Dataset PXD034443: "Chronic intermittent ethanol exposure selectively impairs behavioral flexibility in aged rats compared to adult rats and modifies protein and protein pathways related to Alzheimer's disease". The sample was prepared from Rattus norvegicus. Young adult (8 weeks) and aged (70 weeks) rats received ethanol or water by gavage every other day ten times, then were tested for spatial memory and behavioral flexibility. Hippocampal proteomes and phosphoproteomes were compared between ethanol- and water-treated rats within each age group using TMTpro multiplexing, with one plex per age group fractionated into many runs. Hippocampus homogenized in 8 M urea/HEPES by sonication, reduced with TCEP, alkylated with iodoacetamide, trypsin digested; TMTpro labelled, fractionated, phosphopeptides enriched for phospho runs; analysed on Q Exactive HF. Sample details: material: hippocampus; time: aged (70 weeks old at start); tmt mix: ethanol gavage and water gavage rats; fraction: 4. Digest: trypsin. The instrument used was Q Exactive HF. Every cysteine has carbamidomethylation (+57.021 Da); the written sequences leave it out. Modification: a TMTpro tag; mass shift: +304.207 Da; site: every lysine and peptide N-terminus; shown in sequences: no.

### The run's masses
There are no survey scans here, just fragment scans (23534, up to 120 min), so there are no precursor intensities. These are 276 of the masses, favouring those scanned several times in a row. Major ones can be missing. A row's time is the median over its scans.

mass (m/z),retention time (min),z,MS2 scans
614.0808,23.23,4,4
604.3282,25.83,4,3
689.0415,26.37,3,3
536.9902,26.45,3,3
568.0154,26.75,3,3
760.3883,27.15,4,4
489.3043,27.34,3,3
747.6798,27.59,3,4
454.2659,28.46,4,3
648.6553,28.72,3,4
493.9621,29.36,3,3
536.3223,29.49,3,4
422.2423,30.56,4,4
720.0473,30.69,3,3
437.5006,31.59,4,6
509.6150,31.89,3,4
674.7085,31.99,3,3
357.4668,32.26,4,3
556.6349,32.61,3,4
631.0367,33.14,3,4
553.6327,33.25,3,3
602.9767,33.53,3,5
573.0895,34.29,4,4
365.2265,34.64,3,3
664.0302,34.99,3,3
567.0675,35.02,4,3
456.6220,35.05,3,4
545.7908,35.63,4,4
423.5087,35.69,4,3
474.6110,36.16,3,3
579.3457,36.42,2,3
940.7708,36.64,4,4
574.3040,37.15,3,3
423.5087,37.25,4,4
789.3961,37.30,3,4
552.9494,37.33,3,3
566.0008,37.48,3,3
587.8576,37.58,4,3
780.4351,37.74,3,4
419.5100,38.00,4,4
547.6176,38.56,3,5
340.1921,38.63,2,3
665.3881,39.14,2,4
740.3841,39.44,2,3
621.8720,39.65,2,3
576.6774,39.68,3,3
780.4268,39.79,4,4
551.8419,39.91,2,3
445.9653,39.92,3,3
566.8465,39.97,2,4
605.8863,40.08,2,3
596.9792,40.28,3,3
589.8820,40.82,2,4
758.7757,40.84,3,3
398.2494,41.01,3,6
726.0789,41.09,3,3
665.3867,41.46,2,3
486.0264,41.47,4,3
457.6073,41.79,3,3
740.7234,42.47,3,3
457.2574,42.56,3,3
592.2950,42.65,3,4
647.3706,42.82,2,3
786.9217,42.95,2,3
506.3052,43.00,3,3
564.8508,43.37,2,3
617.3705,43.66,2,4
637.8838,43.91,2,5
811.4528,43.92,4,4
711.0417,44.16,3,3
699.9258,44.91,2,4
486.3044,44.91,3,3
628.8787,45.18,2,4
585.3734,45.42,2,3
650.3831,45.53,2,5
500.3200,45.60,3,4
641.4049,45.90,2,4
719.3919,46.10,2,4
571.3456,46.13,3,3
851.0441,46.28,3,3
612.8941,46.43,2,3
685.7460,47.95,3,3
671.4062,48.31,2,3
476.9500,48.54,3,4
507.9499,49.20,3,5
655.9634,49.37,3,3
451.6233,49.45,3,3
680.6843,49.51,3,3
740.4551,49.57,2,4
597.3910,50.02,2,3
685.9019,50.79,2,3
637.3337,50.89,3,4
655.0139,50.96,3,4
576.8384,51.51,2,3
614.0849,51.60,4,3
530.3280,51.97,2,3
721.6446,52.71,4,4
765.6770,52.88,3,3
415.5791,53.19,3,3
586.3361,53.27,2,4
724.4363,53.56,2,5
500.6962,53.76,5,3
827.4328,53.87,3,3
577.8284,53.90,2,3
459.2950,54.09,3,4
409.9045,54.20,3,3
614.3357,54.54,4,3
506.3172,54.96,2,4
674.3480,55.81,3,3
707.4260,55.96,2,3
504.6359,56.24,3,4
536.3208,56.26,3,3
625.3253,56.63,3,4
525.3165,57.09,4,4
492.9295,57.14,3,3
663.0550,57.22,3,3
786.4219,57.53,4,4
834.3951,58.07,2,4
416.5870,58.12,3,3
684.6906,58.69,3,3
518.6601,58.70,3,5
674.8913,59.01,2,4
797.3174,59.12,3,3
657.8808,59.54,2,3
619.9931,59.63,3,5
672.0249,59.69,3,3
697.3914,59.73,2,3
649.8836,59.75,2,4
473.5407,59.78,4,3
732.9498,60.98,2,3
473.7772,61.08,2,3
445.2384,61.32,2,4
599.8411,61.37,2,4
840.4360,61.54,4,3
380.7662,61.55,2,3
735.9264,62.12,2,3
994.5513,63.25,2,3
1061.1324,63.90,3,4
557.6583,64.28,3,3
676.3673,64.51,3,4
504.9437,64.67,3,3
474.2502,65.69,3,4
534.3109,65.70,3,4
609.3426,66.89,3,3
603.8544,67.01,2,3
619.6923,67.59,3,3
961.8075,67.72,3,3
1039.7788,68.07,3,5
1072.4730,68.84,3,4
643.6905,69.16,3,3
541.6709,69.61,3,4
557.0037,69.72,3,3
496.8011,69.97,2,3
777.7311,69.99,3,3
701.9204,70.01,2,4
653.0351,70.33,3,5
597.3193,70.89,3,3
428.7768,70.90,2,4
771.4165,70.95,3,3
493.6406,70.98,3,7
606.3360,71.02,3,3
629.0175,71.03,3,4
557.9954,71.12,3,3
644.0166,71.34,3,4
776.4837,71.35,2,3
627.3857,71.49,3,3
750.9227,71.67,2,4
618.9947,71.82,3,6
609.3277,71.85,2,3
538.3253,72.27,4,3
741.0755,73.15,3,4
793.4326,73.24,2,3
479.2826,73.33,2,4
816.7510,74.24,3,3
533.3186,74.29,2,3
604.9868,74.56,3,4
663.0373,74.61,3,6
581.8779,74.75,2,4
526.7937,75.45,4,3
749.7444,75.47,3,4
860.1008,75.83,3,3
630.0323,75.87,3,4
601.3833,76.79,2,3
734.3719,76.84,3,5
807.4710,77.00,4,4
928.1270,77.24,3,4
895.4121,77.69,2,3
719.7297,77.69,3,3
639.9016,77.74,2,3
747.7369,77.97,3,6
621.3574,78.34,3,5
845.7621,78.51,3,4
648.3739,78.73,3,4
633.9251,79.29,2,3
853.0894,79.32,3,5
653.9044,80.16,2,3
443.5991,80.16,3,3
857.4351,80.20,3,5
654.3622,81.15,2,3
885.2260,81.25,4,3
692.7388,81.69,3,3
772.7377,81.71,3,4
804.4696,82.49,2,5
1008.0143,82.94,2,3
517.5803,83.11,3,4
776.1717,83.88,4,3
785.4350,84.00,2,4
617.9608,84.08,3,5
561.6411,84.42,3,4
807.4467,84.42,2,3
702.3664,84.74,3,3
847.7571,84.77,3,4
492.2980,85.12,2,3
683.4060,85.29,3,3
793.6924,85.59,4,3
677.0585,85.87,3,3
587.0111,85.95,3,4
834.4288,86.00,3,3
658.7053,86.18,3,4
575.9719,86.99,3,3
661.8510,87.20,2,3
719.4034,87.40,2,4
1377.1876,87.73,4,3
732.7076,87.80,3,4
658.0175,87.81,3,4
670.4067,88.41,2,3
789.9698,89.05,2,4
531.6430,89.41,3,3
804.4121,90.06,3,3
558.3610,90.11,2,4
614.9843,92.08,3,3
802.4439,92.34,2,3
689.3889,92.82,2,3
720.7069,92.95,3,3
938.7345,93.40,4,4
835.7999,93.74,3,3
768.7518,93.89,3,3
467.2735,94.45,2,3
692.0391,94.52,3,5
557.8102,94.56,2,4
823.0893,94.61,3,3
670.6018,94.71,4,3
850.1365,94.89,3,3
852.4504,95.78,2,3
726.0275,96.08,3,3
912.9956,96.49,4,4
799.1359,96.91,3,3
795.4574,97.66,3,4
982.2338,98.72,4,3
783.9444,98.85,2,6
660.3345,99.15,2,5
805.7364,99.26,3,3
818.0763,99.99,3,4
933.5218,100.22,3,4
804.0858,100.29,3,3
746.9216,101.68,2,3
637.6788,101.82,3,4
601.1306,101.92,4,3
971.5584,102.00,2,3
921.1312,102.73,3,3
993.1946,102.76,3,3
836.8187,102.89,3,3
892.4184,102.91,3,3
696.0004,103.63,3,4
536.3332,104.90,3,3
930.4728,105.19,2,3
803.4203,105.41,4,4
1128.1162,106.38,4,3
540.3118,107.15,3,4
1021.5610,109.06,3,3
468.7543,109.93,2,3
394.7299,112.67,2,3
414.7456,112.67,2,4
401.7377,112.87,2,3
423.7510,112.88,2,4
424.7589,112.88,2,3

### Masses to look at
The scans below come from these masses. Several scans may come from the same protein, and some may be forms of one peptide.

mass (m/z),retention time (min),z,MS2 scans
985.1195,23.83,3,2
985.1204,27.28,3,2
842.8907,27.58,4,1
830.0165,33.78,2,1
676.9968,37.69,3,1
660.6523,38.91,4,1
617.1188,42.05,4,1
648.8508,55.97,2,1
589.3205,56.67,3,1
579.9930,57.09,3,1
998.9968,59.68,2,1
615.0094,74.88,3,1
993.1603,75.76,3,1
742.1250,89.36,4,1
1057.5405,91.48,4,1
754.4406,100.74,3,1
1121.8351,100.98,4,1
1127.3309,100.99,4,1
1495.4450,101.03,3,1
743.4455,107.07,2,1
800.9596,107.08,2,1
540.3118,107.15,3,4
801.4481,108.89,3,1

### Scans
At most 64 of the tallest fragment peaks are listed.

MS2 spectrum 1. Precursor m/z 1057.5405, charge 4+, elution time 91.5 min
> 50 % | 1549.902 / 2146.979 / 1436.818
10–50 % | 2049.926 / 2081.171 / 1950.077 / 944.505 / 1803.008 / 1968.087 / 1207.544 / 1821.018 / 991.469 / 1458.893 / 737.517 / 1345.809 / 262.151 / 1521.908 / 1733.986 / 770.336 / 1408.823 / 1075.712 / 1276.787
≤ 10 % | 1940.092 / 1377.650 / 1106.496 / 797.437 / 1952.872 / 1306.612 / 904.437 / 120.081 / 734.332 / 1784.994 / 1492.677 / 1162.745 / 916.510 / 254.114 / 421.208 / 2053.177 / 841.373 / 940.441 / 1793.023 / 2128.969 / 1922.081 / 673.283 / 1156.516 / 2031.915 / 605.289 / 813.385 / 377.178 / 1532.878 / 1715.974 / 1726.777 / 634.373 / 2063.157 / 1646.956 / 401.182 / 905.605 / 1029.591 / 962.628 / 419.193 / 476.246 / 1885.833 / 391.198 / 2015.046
Top hit: KPAGISNCLPSSFLPPPESFDAVTDSGIEEVDSR, probability 99%
Explained peaks:
- 262.151: y2
- 377.178: y3
- 476.246: y4
- 605.289: y5
- 734.332: y6
- 904.437: y8
- 991.469: y9
- 1106.496: y10
- 1207.544: y11
- 1306.612: y12
- 1377.650: y13
- 1492.677: y14
- 1726.777: y16
- 1952.872: y18
- 2049.926: y19
- 2146.979: y20
- 737.517: b1
- 905.605: b3
- 962.628: b4
- 1075.712: b5
- 1162.745: b6
- 1276.787: b7
- 1436.818: b8
- 1549.902: b9
- 1646.956: b10
- 1733.986: b11
- 1821.018: b12
- 1968.087: b13
- 2081.171: b14
- 2031.915: y19-18
- 2128.969: y20-18
- 1532.878: b9-17
- 1715.974: b11-18
- 1803.008: b12-18
- 1950.077: b13-18
- 2063.157: b14-18
- 1408.823: a8
- 1521.908: a9
- 1793.023: a12
- 1940.092: a13
- 2053.177: a14
- 419.193: internal-PSSF
- 421.208: internal-PPPE
- 673.283: internal-PPESFD
- 120.081: immonium F

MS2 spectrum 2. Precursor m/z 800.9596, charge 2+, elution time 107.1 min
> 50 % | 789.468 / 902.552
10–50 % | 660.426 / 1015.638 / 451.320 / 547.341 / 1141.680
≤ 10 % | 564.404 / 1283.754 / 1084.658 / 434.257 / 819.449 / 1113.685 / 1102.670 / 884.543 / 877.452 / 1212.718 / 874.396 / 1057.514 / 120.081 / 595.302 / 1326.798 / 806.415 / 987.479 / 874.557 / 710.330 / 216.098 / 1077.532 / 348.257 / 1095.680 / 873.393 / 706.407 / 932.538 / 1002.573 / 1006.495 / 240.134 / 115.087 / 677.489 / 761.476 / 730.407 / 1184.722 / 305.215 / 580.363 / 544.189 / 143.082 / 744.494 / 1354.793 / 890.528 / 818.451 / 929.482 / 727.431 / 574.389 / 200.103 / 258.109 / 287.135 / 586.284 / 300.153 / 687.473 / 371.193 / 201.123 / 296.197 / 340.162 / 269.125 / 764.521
Top hit: ELIEIISGAAALD(-18.01), probability 35%; or ELIEIIS(-18.01)GAAALD, probability 35%
The site of the modification is ambiguous.
Explained peaks under the best match:
- 300.153: y3
- 371.193: y4
- 586.284: y7
- 434.257: b1
- 547.341: b2
- 660.426: b3
- 789.468: b4
- 902.552: b5
- 1015.638: b6
- 1102.670: b7
- 884.543: b5-18
- 1084.658: b7-18
- 1141.680: b8-18
- 1212.718: b9-18
- 1283.754: b10-18
- 1354.793: b11-18
- 761.476: a4
- 874.557: a5
- 115.087: internal-AA-28
- 143.082: internal-AA
- 200.103: internal-GAA
- 201.123: internal-IS
- 216.098: internal-SGA
- 287.135: internal-SGAA
- 305.215: tag ion

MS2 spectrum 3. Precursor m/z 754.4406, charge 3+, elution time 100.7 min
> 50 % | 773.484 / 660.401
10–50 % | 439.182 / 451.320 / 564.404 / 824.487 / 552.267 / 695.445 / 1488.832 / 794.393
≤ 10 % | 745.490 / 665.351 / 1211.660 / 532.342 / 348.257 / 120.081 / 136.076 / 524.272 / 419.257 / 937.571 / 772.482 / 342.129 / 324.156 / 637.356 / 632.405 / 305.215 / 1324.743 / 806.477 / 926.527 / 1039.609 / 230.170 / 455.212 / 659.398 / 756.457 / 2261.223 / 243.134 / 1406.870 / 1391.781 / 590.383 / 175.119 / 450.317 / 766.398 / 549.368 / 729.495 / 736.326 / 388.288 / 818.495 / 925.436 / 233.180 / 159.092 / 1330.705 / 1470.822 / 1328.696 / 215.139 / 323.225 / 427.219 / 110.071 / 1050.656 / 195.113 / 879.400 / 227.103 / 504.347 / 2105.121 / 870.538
Top hit: NLQIPPEDLIEMLK, probability 99%
Explained peaks:
- 451.320: y1
- 564.404: y2
- 695.445: y3
- 824.487: y4
- 937.571: y5
- 1050.656: y6
- 1391.781: y9
- 1488.832: y10
- 419.257: b1
- 532.342: b2
- 660.401: b3
- 773.484: b4
- 870.538: b5
- 1211.660: b8
- 1324.743: b9
- 806.477: y4-18
- 1470.822: y10-18
- 756.457: b4-17
- 504.347: a2
- 632.405: a3
- 745.490: a4
- 195.113: internal-PP
- 215.139: internal-IE-28
- 227.103: internal-PE
- 243.134: internal-IE
- 324.156: internal-PPE
- 342.129: internal-PED
- 439.182: internal-PPED
- 455.212: internal-PEDL
- 552.267: internal-PPEDL
- 665.351: internal-PPEDLI
- 305.215: tag ion

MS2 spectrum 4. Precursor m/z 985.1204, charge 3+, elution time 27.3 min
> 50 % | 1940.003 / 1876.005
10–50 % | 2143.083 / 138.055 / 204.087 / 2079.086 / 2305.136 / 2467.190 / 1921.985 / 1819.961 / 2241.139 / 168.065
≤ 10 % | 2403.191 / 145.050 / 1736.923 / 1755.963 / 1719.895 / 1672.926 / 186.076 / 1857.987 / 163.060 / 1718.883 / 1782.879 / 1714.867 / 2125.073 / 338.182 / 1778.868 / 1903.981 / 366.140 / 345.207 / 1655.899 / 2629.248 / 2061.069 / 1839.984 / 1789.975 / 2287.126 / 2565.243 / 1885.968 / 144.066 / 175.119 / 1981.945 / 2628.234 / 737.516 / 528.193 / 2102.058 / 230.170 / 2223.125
Top hit: KN(+1216.42)ASNM(+15.99)EYR, probability 90%
Explained peaks:
- 175.119: y1
- 338.182: y2
- 737.516: b1
- 138.055: ox HexNAc fragment
- 144.066: ox HexNAc fragment
- 168.065: ox HexNAc-2H2O
- 186.076: ox HexNAc-H2O
- 204.087: ox HexNAc
- 366.140: ox HexHexNAc
- 528.193: ox Hex2HexNAc
- 1736.923: Y0
- 1940.003: Y1
- 2143.083: Y2
- 2305.136: Y3
- 2467.190: Y4
- 2629.248: Y5

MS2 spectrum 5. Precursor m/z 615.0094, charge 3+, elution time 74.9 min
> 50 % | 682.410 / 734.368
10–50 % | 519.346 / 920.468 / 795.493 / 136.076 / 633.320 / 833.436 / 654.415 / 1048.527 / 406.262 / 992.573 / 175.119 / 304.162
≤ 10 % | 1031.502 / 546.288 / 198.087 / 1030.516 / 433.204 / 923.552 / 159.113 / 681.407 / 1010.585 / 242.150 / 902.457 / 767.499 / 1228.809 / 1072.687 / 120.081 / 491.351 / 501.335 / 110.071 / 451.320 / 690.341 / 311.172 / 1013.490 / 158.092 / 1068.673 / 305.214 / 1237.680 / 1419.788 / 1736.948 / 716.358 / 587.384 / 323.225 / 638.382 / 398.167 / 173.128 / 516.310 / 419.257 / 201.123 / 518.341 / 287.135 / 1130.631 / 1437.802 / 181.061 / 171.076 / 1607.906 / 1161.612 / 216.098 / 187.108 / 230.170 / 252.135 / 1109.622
Top hit: TLYLQSVTSIEER, probability 99%
Explained peaks:
- 175.119: y1
- 304.162: y2
- 433.204: y3
- 546.288: y4
- 633.320: y5
- 734.368: y6
- 833.436: y7
- 920.468: y8
- 1048.527: y9
- 1161.612: y10
- 406.262: b1
- 519.346: b2
- 682.410: b3
- 795.493: b4
- 923.552: b5
- 1010.585: b6
- 158.092: y1-17
- 287.135: y2-17
- 716.358: y6-18
- 902.457: y8-18
- 1030.516: y9-18
- 1031.502: y9-17
- 501.335: b2-18
- 992.573: b6-18
- 491.351: a2
- 654.415: a3
- 767.499: a4
- 159.113: internal-SV-28
- 173.128: internal-VT-28
- 187.108: internal-SV
- 198.087: internal-QS-18
- 201.123: internal-VT
- 216.098: internal-QS
- 242.150: internal-LQ
- 136.076: immonium Y
- 305.214: tag ion

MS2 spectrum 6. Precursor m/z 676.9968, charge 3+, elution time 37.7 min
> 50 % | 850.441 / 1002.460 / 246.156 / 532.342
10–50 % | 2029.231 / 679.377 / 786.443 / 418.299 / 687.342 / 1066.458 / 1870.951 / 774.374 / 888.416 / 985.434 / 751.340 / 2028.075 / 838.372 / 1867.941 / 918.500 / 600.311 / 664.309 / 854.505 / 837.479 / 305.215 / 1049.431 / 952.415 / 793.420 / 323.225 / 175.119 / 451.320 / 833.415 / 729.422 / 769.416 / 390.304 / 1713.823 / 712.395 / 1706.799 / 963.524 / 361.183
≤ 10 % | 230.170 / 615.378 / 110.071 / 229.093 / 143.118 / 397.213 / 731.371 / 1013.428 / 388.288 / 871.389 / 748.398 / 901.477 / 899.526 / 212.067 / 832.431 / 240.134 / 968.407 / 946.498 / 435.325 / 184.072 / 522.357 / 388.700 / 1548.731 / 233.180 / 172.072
Top hit: INM(+15.99)NGINNSSGM(+15.99)VDAR, probability 99%
Explained peaks:
- 175.119: y1
- 246.156: y2
- 361.183: y3
- 664.309: y6
- 751.340: y7
- 838.372: y8
- 952.415: y9
- 1066.458: y10
- 418.299: b1
- 532.342: b2
- 679.377: b3
- 793.420: b4
- 850.441: b5
- 963.524: b6
- 600.311: y6-64
- 687.342: y7-64
- 774.374: y8-64
- 888.416: y9-64
- 1002.460: y10-64
- 1049.431: y10-17
- 615.378: b3-64
- 729.422: b4-64
- 786.443: b5-64
- 832.431: b5-18
- 833.415: b5-17
- 899.526: b6-64
- 946.498: b6-17
- 390.304: a1
- 172.072: internal-NG
- 229.093: internal-NN
- 305.215: tag ion

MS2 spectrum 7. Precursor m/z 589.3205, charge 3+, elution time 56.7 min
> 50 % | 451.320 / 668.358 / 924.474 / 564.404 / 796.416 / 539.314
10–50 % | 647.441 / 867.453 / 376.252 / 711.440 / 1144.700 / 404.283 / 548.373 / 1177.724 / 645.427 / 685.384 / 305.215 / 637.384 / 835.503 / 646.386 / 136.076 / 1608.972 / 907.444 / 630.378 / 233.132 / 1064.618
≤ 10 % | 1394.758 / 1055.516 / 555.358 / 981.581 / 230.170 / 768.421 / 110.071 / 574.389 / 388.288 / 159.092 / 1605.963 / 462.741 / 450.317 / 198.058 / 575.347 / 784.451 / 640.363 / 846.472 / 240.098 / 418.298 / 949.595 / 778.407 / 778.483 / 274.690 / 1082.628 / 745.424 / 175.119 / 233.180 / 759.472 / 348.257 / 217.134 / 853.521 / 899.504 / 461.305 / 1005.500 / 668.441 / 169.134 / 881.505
Top hit: AYEQAGMM(+15.99)LK, probability 99%
Explained peaks:
- 451.320: y1
- 564.404: y2
- 711.440: y3
- 899.504: y5
- 376.252: b1
- 539.314: b2
- 668.358: b3
- 796.416: b4
- 867.453: b5
- 924.474: b6
- 1055.516: b7
- 647.441: y3-64
- 778.483: y4-64
- 835.503: y5-64
- 778.407: b4-18
- 907.444: b6-17
- 348.257: a1
- 640.363: a3
- 768.421: a4
- 136.076: immonium Y
- 305.215: tag ion

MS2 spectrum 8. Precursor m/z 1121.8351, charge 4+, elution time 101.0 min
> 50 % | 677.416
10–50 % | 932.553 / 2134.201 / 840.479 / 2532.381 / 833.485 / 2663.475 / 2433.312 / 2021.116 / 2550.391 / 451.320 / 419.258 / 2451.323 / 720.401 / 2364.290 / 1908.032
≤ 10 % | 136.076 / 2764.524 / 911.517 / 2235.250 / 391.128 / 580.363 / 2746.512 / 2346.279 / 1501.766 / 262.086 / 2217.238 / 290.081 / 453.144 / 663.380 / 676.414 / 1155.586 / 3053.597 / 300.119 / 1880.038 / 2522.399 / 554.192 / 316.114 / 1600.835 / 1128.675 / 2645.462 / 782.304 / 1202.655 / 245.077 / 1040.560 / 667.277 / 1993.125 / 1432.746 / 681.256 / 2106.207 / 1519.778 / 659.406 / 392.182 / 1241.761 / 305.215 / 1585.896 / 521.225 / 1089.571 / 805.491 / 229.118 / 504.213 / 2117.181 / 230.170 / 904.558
Top hit: NPFGLVPVLENTQGHLITESVITCEYLDEAYPEK, probability 99%
Explained peaks:
- 451.320: y1
- 580.363: y2
- 677.416: y3
- 840.479: y4
- 911.517: y5
- 1040.560: y6
- 1155.586: y7
- 419.258: b1
- 663.380: b3
- 720.401: b4
- 833.485: b5
- 932.553: b6
- 1128.675: b8
- 1241.761: b9
- 1585.896: b12
- 1908.032: b15
- 2021.116: b16
- 2134.201: b17
- 2235.250: b18
- 2364.290: b19
- 2451.323: b20
- 2550.391: b21
- 2663.475: b22
- 2764.524: b23
- 3053.597: b25
- 659.406: y3-18
- 2117.181: b17-17
- 2217.238: b18-18
- 2346.279: b19-18
- 2433.312: b20-18
- 2532.381: b21-18
- 2645.462: b22-18
- 2746.512: b23-18
- 805.491: a5
- 904.558: a6
- 1880.038: a15
- 1993.125: a16
- 2106.207: a17
- 2522.399: a21
- 229.118: internal-LD
- 245.077: internal-DE
- 262.086: internal-TC
- 290.081: internal-CE
- 316.114: internal-DEA
- 391.128: internal-TCE
- 392.182: internal-YLD
- 453.144: internal-CEY
- 504.213: internal-ITCE
- 521.225: internal-EYLD
- 554.192: internal-TCEY
- 136.076: immonium Y
- 305.215: tag ion

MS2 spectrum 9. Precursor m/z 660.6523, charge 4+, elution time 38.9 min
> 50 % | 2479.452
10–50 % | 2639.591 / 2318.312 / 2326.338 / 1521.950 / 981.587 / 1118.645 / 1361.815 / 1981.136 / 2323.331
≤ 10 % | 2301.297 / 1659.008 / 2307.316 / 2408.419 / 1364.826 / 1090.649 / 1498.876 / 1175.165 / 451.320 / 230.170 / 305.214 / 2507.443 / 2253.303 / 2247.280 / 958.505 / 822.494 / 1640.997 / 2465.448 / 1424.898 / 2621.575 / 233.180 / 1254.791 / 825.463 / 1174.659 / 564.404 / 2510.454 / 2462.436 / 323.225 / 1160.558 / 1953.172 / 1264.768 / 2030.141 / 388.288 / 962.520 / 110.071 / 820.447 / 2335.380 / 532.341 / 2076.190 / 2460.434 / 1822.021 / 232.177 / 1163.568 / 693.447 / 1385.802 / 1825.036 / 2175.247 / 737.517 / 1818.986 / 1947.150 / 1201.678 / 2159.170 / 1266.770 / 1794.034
Top hit: KEDHPGIKEELK, probability 99%
Explained peaks:
- 451.320: y1
- 564.404: y2
- 693.447: y3
- 822.494: y4
- 1254.791: y5
- 1424.898: y7
- 1521.950: y8
- 1659.008: y9
- 737.517: b1
- 981.587: b3
- 1118.645: b4
- 1385.802: b7
- 1947.150: b9
- 2076.190: b10
- 1640.997: y9-18
- 1090.649: a4
- 2639.591: parent
- 110.071: immonium H
- 305.214: tag ion

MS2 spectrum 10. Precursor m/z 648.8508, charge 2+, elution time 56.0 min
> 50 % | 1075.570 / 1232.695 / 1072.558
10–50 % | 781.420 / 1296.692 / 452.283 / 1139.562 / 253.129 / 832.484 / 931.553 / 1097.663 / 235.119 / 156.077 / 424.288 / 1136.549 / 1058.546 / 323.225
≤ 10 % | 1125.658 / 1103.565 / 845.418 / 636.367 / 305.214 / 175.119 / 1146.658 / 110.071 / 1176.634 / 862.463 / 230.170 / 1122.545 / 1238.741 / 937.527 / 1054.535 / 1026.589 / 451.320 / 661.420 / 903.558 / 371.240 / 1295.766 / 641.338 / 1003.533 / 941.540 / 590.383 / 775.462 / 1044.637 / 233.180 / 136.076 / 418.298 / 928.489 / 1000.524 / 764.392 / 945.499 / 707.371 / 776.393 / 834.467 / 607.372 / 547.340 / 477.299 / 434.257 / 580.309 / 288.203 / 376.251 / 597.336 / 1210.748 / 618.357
Top hit: FPSPEM(+15.99)IR, probability 90%
Explained peaks:
- 175.119: y1
- 288.203: y2
- 845.418: y7
- 452.283: b1
- 636.367: b3
- 862.463: b5
- 371.240: y3-64
- 597.336: y5-64
- 781.420: y7-64
- 618.357: b3-18
- 945.499: b6-64
- 424.288: a1
- 834.467: a5
- 1296.692: parent
- 305.214: tag ion

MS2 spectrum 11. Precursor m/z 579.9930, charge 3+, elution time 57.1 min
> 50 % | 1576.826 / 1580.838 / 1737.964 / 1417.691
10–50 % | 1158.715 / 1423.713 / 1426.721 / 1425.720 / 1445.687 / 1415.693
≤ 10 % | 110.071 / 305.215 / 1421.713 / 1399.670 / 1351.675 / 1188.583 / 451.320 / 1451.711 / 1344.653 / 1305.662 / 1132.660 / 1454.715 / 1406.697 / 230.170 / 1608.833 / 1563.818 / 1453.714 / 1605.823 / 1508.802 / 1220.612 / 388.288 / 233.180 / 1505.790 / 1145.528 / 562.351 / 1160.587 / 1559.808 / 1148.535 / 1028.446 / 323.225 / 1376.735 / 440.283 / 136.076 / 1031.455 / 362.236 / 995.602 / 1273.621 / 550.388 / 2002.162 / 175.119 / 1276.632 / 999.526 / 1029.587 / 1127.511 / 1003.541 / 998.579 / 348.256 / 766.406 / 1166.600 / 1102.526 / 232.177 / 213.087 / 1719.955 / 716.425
Top hit: GPSYGLSAEVK with a sodium ion in place of a proton (+21.982 Da) (unlocalised), probability 30%
Explained peaks:
- 451.320: y1
- 550.388: y2
- 1029.587: y7
- 1376.735: y10
- 362.236: b1
- 766.406: b5
- 1188.583: b9
- 1160.587: a9
- 1737.964: parent
- 136.076: immonium Y
- 305.215: tag ion

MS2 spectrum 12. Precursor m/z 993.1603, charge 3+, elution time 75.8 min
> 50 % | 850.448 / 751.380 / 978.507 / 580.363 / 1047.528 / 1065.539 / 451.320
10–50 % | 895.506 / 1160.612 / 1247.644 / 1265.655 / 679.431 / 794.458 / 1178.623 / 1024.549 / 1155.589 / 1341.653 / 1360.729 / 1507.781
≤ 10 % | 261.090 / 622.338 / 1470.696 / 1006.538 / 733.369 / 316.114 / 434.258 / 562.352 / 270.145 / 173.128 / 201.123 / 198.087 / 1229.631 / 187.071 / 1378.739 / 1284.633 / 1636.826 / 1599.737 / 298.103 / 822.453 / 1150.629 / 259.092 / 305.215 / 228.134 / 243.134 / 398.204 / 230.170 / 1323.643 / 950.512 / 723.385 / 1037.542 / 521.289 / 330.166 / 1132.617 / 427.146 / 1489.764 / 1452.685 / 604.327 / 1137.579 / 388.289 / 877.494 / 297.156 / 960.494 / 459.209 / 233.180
Top hit: ESTEVQSLSLEEGEMETDVEK, probability 99%
Explained peaks:
- 451.320: y1
- 580.363: y2
- 679.431: y3
- 794.458: y4
- 895.506: y5
- 1024.549: y6
- 1155.589: y7
- 1284.633: y8
- 1341.653: y9
- 1470.696: y10
- 1599.737: y11
- 434.258: b1
- 521.289: b2
- 622.338: b3
- 751.380: b4
- 850.448: b5
- 978.507: b6
- 1065.539: b7
- 1178.623: b8
- 1265.655: b9
- 1378.739: b10
- 1507.781: b11
- 1636.826: b12
- 562.352: y2-18
- 877.494: y5-18
- 1006.538: y6-18
- 1137.579: y7-18
- 1323.643: y9-18
- 1452.685: y10-18
- 604.327: b3-18
- 733.369: b4-18
- 960.494: b6-18
- 1047.528: b7-18
- 1160.612: b8-18
- 1247.644: b9-18
- 1360.729: b10-18
- 1489.764: b11-18
- 723.385: a4
- 822.453: a5
- 950.512: a6
- 1037.542: a7
- 1150.629: a8
- 173.128: internal-SL-28
- 187.071: internal-EG
- 201.123: internal-SL
- 228.134: internal-VQ
- 243.134: internal-LE
- 259.092: internal-EE
- 261.090: internal-EM
- 298.103: internal-EEG-18
- 316.114: internal-EEG
- 330.166: internal-TEV
- 459.209: internal-SLEE
- 305.215: tag ion

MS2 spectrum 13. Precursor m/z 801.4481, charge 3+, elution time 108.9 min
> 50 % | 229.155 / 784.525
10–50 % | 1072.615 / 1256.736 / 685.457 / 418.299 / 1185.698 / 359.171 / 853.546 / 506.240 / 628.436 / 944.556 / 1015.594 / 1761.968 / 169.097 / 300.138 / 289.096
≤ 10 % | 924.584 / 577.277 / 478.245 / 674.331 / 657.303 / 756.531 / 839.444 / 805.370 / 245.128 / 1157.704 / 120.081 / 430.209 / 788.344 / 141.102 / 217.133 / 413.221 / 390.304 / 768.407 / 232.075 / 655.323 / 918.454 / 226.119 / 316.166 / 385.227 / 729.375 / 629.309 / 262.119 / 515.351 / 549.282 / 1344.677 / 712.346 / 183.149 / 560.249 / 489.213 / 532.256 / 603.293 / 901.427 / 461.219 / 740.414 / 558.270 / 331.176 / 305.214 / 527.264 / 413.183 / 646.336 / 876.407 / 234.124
Top hit: LPLGVCAGIAPFNFPAMIPL, probability 99%
Explained peaks:
- 229.155: y2
- 418.299: b1
- 515.351: b2
- 628.436: b3
- 685.457: b4
- 784.525: b5
- 944.556: b6
- 1015.594: b7
- 1072.615: b8
- 1185.698: b9
- 1256.736: b10
- 1761.968: b14
- 390.304: a1
- 756.531: a5
- 1157.704: a9
- 141.102: internal-AP-28
- 169.097: internal-AP
- 217.133: internal-PF-28
- 232.075: internal-CA
- 234.124: internal-FN-28
- 245.128: internal-PF
- 262.119: internal-FN
- 289.096: internal-CAG
- 300.138: internal-PAM
- 316.166: internal-APF
- 359.171: internal-PFN
- 413.221: internal-PAMI
- 430.209: internal-LGVC
- 506.240: internal-PFNF
- 527.264: internal-PLGVC
- 603.293: internal-PFNFP
- 674.331: internal-PFNFPA
- 120.081: immonium F
- 305.214: tag ion

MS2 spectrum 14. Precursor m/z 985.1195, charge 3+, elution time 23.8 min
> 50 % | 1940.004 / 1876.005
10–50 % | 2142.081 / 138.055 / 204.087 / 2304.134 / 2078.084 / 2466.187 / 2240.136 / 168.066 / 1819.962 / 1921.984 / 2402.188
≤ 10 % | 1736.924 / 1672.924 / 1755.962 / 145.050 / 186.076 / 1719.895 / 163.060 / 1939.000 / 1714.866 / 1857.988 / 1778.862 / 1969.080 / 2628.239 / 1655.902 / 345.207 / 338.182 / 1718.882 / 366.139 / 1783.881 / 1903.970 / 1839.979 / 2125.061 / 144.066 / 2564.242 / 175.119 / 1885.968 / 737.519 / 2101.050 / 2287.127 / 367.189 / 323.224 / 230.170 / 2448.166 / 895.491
Top hit: KN(+1216.42)ASNM(+15.99)EYR, probability 90%
Explained peaks:
- 175.119: y1
- 338.182: y2
- 737.519: b1
- 138.055: ox HexNAc fragment
- 144.066: ox HexNAc fragment
- 168.066: ox HexNAc-2H2O
- 186.076: ox HexNAc-H2O
- 204.087: ox HexNAc
- 366.139: ox HexHexNAc
- 1736.924: Y0
- 1940.004: Y1

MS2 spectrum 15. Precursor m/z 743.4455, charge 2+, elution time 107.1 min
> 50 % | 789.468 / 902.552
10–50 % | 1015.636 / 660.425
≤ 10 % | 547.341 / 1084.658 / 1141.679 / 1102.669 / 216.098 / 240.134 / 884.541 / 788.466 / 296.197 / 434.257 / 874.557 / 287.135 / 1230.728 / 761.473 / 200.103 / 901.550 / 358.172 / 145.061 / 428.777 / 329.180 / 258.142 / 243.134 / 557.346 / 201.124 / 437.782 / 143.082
Top hit: unknown

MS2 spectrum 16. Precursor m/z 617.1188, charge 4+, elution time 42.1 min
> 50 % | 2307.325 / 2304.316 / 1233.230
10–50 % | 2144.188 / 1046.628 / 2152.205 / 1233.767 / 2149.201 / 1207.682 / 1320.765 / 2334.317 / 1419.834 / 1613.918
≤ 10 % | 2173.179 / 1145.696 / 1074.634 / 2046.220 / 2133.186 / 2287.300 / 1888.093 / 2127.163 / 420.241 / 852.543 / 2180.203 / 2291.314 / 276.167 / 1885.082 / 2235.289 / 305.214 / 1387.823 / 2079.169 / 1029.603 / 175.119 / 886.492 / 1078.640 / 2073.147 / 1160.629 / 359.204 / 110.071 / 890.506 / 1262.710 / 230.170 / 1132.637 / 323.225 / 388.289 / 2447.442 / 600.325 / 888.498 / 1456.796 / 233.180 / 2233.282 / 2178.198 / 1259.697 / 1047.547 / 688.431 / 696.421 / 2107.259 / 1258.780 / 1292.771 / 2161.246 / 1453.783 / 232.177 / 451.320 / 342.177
Top hit: DKPEEIVPASKPSR, probability 99%
Explained peaks:
- 175.119: y1
- 359.204: y3
- 1046.628: y7
- 1145.696: y8
- 1258.780: y9
- 1387.823: y10
- 1613.918: y12
- 2046.220: y13
- 420.241: b1
- 852.543: b2
- 1078.640: b4
- 1207.682: b5
- 1320.765: b6
- 1419.834: b7
- 2107.259: b11
- 342.177: y3-17
- 1029.603: y7-17
- 1292.771: a6
- 1233.230: parent(2+)
- 688.431: internal-PASK
- 305.214: tag ion

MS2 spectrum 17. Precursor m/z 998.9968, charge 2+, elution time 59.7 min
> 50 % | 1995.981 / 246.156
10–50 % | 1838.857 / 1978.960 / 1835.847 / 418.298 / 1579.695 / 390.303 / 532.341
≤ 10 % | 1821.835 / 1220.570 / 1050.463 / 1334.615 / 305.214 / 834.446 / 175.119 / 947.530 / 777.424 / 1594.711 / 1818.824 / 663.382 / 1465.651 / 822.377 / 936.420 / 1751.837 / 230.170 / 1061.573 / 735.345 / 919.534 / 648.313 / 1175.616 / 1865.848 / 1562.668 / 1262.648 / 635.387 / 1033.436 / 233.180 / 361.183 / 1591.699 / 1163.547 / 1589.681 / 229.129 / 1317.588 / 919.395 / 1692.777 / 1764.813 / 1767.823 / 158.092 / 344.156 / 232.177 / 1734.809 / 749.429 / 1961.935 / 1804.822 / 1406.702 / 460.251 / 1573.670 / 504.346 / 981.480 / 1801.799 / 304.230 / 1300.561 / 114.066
Compared with scan 6, the neutral mass is about 31.99 Da lighter. Shared peaks include scan 6's b1, b2, y1, y2 and y3.
Top hit: INMNGINNSSGMVDAR, probability 99%
Explained peaks:
- 175.119: y1
- 246.156: y2
- 361.183: y3
- 460.251: y4
- 648.313: y6
- 735.345: y7
- 822.377: y8
- 936.420: y9
- 1050.463: y10
- 1163.547: y11
- 1220.570: y12
- 1334.615: y13
- 1465.651: y14
- 1579.695: y15
- 418.298: b1
- 532.341: b2
- 663.382: b3
- 777.424: b4
- 834.446: b5
- 947.530: b6
- 1061.573: b7
- 1175.616: b8
- 1262.648: b9
- 1406.702: b11
- 1751.837: b14
- 158.092: y1-17
- 229.129: y2-17
- 344.156: y3-17
- 919.395: y9-17
- 1033.436: y10-17
- 1317.588: y13-17
- 1562.668: y15-17
- 1734.809: b14-17
- 390.303: a1
- 504.346: a2
- 635.387: a3
- 749.429: a4
- 919.534: a6
- 305.214: tag ion

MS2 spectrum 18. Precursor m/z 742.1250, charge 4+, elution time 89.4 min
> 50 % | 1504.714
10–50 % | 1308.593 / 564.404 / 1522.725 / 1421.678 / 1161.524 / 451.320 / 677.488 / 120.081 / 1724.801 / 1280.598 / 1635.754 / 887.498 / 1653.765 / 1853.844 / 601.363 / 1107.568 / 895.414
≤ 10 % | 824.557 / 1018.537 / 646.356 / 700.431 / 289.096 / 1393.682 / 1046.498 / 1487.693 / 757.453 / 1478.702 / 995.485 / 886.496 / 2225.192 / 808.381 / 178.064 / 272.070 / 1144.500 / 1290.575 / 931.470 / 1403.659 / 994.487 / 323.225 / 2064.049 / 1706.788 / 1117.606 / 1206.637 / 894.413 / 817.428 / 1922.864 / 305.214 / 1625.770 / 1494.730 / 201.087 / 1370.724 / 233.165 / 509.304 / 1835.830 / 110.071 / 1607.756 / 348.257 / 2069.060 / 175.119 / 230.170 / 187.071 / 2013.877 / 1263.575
Top hit: GFHGNNDDFLTMAECQFIIK, probability 99%
Explained peaks:
- 451.320: y1
- 564.404: y2
- 677.488: y3
- 824.557: y4
- 509.304: b2
- 817.428: b5
- 931.470: b6
- 1046.498: b7
- 1161.524: b8
- 1308.593: b9
- 1421.678: b10
- 1522.725: b11
- 1653.765: b12
- 1724.801: b13
- 1853.844: b14
- 2013.877: b15
- 1144.500: b8-17
- 1290.575: b9-18
- 1403.659: b10-18
- 1504.714: b11-18
- 1635.754: b12-18
- 1706.788: b13-18
- 1835.830: b14-18
- 1280.598: a9
- 1393.682: a10
- 1494.730: a11
- 1625.770: a12
- 201.087: internal-AE
- 289.096: internal-CQ
- 110.071: immonium H
- 120.081: immonium F
- 305.214: tag ion

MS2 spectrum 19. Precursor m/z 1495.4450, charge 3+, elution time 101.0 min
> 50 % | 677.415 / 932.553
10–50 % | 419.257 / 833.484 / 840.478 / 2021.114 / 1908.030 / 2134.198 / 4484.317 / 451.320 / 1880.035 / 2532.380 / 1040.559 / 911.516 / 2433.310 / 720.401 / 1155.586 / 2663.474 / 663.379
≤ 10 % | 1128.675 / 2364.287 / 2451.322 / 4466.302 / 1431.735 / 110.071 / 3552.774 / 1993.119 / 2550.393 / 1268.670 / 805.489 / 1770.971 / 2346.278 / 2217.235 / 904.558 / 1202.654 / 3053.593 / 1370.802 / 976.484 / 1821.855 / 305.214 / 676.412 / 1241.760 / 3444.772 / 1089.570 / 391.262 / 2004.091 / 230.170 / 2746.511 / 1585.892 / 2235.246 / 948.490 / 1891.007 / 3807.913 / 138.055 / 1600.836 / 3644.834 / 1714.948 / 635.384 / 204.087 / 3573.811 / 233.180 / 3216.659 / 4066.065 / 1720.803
Same neutral mass as scan 8, at another charge and at about the same time. Recurring here: that scan's b22, b25, y1, y3, y4, y5, y6 and y7.
Top hit: NPFGLVPVLENTQGHLITESVITCEYLDEAYPEK, probability 99%
Explained peaks:
- 451.320: y1
- 677.415: y3
- 840.478: y4
- 911.516: y5
- 1040.559: y6
- 1155.586: y7
- 1268.670: y8
- 1431.735: y9
- 1720.803: y11
- 1821.855: y12
- 3552.774: y28
- 4066.065: y33
- 419.257: b1
- 663.379: b3
- 720.401: b4
- 833.484: b5
- 932.553: b6
- 1128.675: b8
- 1241.760: b9
- 1370.802: b10
- 1585.892: b12
- 1770.971: b14
- 1908.030: b15
- 2021.114: b16
- 2134.198: b17
- 2235.246: b18
- 2364.287: b19
- 2451.322: b20
- 2550.393: b21
- 2663.474: b22
- 3053.593: b25
- 3216.659: b26
- 3444.772: b28
- 3573.811: b29
- 3644.834: b30
- 3807.913: b31
- 1891.007: b15-17
- 2004.091: b16-17
- 2217.235: b18-18
- 2346.278: b19-18
- 2433.310: b20-18
- 2532.380: b21-18
- 2746.511: b23-18
- 391.262: a1
- 635.384: a3
- 805.489: a5
- 904.558: a6
- 1880.035: a15
- 1993.119: a16
- 4484.317: parent
- 110.071: immonium H
- 305.214: tag ion

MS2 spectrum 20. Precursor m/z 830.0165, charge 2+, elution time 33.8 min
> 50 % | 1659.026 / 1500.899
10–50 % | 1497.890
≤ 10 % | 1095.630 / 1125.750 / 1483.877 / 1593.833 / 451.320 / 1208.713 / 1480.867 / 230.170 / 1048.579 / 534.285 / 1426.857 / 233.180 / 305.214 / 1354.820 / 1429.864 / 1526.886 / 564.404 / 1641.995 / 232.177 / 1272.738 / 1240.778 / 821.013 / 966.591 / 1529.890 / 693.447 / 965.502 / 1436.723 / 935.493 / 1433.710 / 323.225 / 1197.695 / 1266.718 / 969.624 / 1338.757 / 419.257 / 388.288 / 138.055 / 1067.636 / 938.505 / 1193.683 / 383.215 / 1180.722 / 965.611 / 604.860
Top hit: GGDKELK, probability 90%
Explained peaks:
- 451.320: y1
- 564.404: y2
- 693.447: y3
- 1125.750: y4
- 1240.778: y5
- 419.257: b2
- 534.285: b3
- 966.591: b4
- 1095.630: b5
- 1208.713: b6
- 604.860: b6(2+)
- 1067.636: a5
- 1180.722: a6
- 821.013: parent-18(2+)
- 1659.026: parent
- 305.214: tag ion

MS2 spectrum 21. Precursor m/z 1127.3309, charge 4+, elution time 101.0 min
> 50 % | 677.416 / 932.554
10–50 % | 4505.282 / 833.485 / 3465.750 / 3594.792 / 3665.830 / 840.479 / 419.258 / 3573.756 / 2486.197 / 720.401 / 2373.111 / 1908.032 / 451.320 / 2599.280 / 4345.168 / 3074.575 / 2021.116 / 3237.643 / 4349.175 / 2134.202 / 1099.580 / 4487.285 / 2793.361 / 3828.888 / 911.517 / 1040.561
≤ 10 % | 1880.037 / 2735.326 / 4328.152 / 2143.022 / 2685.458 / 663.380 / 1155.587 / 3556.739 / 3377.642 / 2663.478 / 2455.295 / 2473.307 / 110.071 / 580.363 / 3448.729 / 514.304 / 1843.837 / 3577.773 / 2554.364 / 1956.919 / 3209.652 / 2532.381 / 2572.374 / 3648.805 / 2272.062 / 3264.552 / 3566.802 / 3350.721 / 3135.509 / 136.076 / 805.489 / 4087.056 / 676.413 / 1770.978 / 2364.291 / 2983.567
Compared with scan 19, the neutral mass is about 21.98 Da heavier. The peaks in common include that scan's b19, b22, y1, y3, y4, y5, y6 and y7. Shifted by that mass: scan 19's y12 to 1843.837.
Top hit: NPFGLVPVLENTQGHLITESVITCEYLDEAYPEK plus a sodium ion in place of a proton (+21.982 Da), site not determined, probability 90%
Explained peaks:
- 451.320: y1
- 580.363: y2
- 677.416: y3
- 840.479: y4
- 911.517: y5
- 1040.561: y6
- 1155.587: y7
- 1843.837: y12
- 1956.919: y13
- 2143.022: y15
- 2272.062: y16
- 2373.111: y17
- 2486.197: y18
- 2599.280: y19
- 2793.361: y21
- 419.258: b1
- 663.380: b3
- 720.401: b4
- 833.485: b5
- 932.554: b6
- 1770.978: b14
- 1908.032: b15
- 2021.116: b16
- 2134.202: b17
- 2364.291: b19
- 2663.478: b22
- 3556.739: y28-18
- 2532.381: b21-18
- 3448.729: b28-18
- 3577.773: b29-18
- 3648.805: b30-18
- 805.489: a5
- 1880.037: a15
- 514.304: internal-PFGLV
- 110.071: immonium H
- 136.076: immonium Y

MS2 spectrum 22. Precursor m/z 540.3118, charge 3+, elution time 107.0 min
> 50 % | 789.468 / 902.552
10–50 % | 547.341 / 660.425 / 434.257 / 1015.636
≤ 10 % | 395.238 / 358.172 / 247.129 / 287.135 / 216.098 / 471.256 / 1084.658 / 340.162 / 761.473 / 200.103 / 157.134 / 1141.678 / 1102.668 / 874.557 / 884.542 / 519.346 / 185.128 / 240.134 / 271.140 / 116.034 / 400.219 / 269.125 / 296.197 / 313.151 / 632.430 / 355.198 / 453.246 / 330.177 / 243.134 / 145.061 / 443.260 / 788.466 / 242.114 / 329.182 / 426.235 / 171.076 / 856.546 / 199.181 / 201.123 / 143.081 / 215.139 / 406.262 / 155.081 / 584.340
Top hit: ELIEIISGAAALD, probability 99%
Explained peaks:
- 247.129: y2
- 434.257: b1
- 547.341: b2
- 660.425: b3
- 789.468: b4
- 902.552: b5
- 1015.636: b6
- 1102.668: b7
- 116.034: y1-18
- 884.542: b5-18
- 1084.658: b7-18
- 1141.678: b8-18
- 406.262: a1
- 519.346: a2
- 632.430: a3
- 761.473: a4
- 874.557: a5
- 143.081: internal-AA
- 145.061: internal-SG
- 157.134: internal-AL-28
- 185.128: internal-AL
- 200.103: internal-GAA
- 201.123: internal-IS
- 215.139: internal-IE-28
- 216.098: internal-SGA
- 243.134: internal-IE
- 271.140: internal-GAAA
- 287.135: internal-SGAA
- 329.182: internal-ISGA

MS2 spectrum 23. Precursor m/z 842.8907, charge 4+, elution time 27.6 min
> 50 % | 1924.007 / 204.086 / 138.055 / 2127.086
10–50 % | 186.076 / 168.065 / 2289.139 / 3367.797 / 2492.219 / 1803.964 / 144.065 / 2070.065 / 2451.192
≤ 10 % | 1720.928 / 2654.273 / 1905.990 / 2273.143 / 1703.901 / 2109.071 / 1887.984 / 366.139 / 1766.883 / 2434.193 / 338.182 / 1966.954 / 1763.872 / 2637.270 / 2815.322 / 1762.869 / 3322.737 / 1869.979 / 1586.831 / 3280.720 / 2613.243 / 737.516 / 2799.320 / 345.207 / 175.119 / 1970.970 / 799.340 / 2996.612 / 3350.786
Top hit: KN(+1647.61)ASNMEYR, probability 90%
Explained peaks:
- 175.119: y1
- 338.182: y2
- 799.340: y6
- 737.516: b1
- 138.055: ox HexNAc fragment
- 144.065: ox HexNAc fragment
- 168.065: ox HexNAc-2H2O
- 186.076: ox HexNAc-H2O
- 204.086: ox HexNAc
- 366.139: ox HexHexNAc
- 1720.928: Y0
- 1924.007: Y1
- 2070.065: Y1+Fuc
- 2127.086: Y2
- 2273.143: Y2+Fuc
- 2289.139: Y3
- 2451.192: Y4
- 2613.243: Y5

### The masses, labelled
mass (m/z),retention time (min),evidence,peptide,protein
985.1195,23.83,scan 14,KN(+1216.42)ASNM(+15.99)EYR,Nptn
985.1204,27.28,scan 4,KN(+1216.42)ASNM(+15.99)EYR,Nptn
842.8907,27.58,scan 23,KN(+1647.61)ASNMEYR,Nptn
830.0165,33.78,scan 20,GGDKELK,Shank2
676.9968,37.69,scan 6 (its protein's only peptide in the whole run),INM(+15.99)NGINNSSGM(+15.99)VDAR,Ube2v2 (rests on one peptide)
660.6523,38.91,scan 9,KEDHPGIKEELK,Gsto1
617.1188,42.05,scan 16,DKPEEIVPASKPSR,Shank2 (or a close relative)
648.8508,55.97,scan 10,FPSPEM(+15.99)IR,Scg2
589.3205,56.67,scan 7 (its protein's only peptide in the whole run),AYEQAGMM(+15.99)LK,Napg (rests on one peptide)
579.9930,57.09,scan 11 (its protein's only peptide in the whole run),"GPSYGLSAEVK and a sodium ion in place of a proton (+21.982 Da), position not fixed by the fragments (only a guess)","Cnn3, if the peptide is right (rests on one peptide)"
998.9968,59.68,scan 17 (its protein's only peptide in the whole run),INMNGINNSSGMVDAR,Ube2v2 (rests on one peptide)
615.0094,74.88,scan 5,TLYLQSVTSIEER,Uba3
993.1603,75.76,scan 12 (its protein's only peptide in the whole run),ESTEVQSLSLEEGEMETDVEK,Akap12 (rests on one peptide)
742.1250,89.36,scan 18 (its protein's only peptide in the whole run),GFHGNNDDFLTMAECQFIIK,Ano10 (rests on one peptide)
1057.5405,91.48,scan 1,KPAGISNCLPSSFLPPPESFDAVTDSGIEEVDSR,Shank2 (or a close relative)
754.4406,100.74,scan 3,NLQIPPEDLIEMLK,Scg2
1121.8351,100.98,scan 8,NPFGLVPVLENTQGHLITESVITCEYLDEAYPEK,Gsto1
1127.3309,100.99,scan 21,"NPFGLVPVLENTQGHLITESVITCEYLDEAYPEK plus a sodium ion in place of a proton (+21.982 Da), site not determined",Gsto1
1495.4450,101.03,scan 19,NPFGLVPVLENTQGHLITESVITCEYLDEAYPEK,Gsto1
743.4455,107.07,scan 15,unlabelled,-
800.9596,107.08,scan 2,ELIEIISGAAALD(-18.01) (only a guess),"Atp5f1c, if the peptide is right"
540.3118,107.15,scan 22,ELIEIISGAAALD,Atp5f1c
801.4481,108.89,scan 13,LPLGVCAGIAPFNFPAMIPL,Aldh6a1

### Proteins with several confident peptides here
- Scans 1, 16 and 20: 3 peptides of Isoform 7 of SH3 and multiple ankyrin repeat domains protein 2 (Shank2, Q9QX74-7). These scans cover residues 354-360, 761-774 and 1454-1487 of its 1839 residues. 2 of the peptides could also come from a close relative.
- Scans 3 and 10: 2 peptides of Secretogranin-2 (Scg2, P10362). These scans cover residues 50-57 and 359-372 of its 619 residues.
- Scans 8, 9, 19 and 21: 2 peptides of Glutathione S-transferase omega-1 (Gsto1, Q9Z339). These scans cover residues 67-100 and 136-147 of its 241 residues.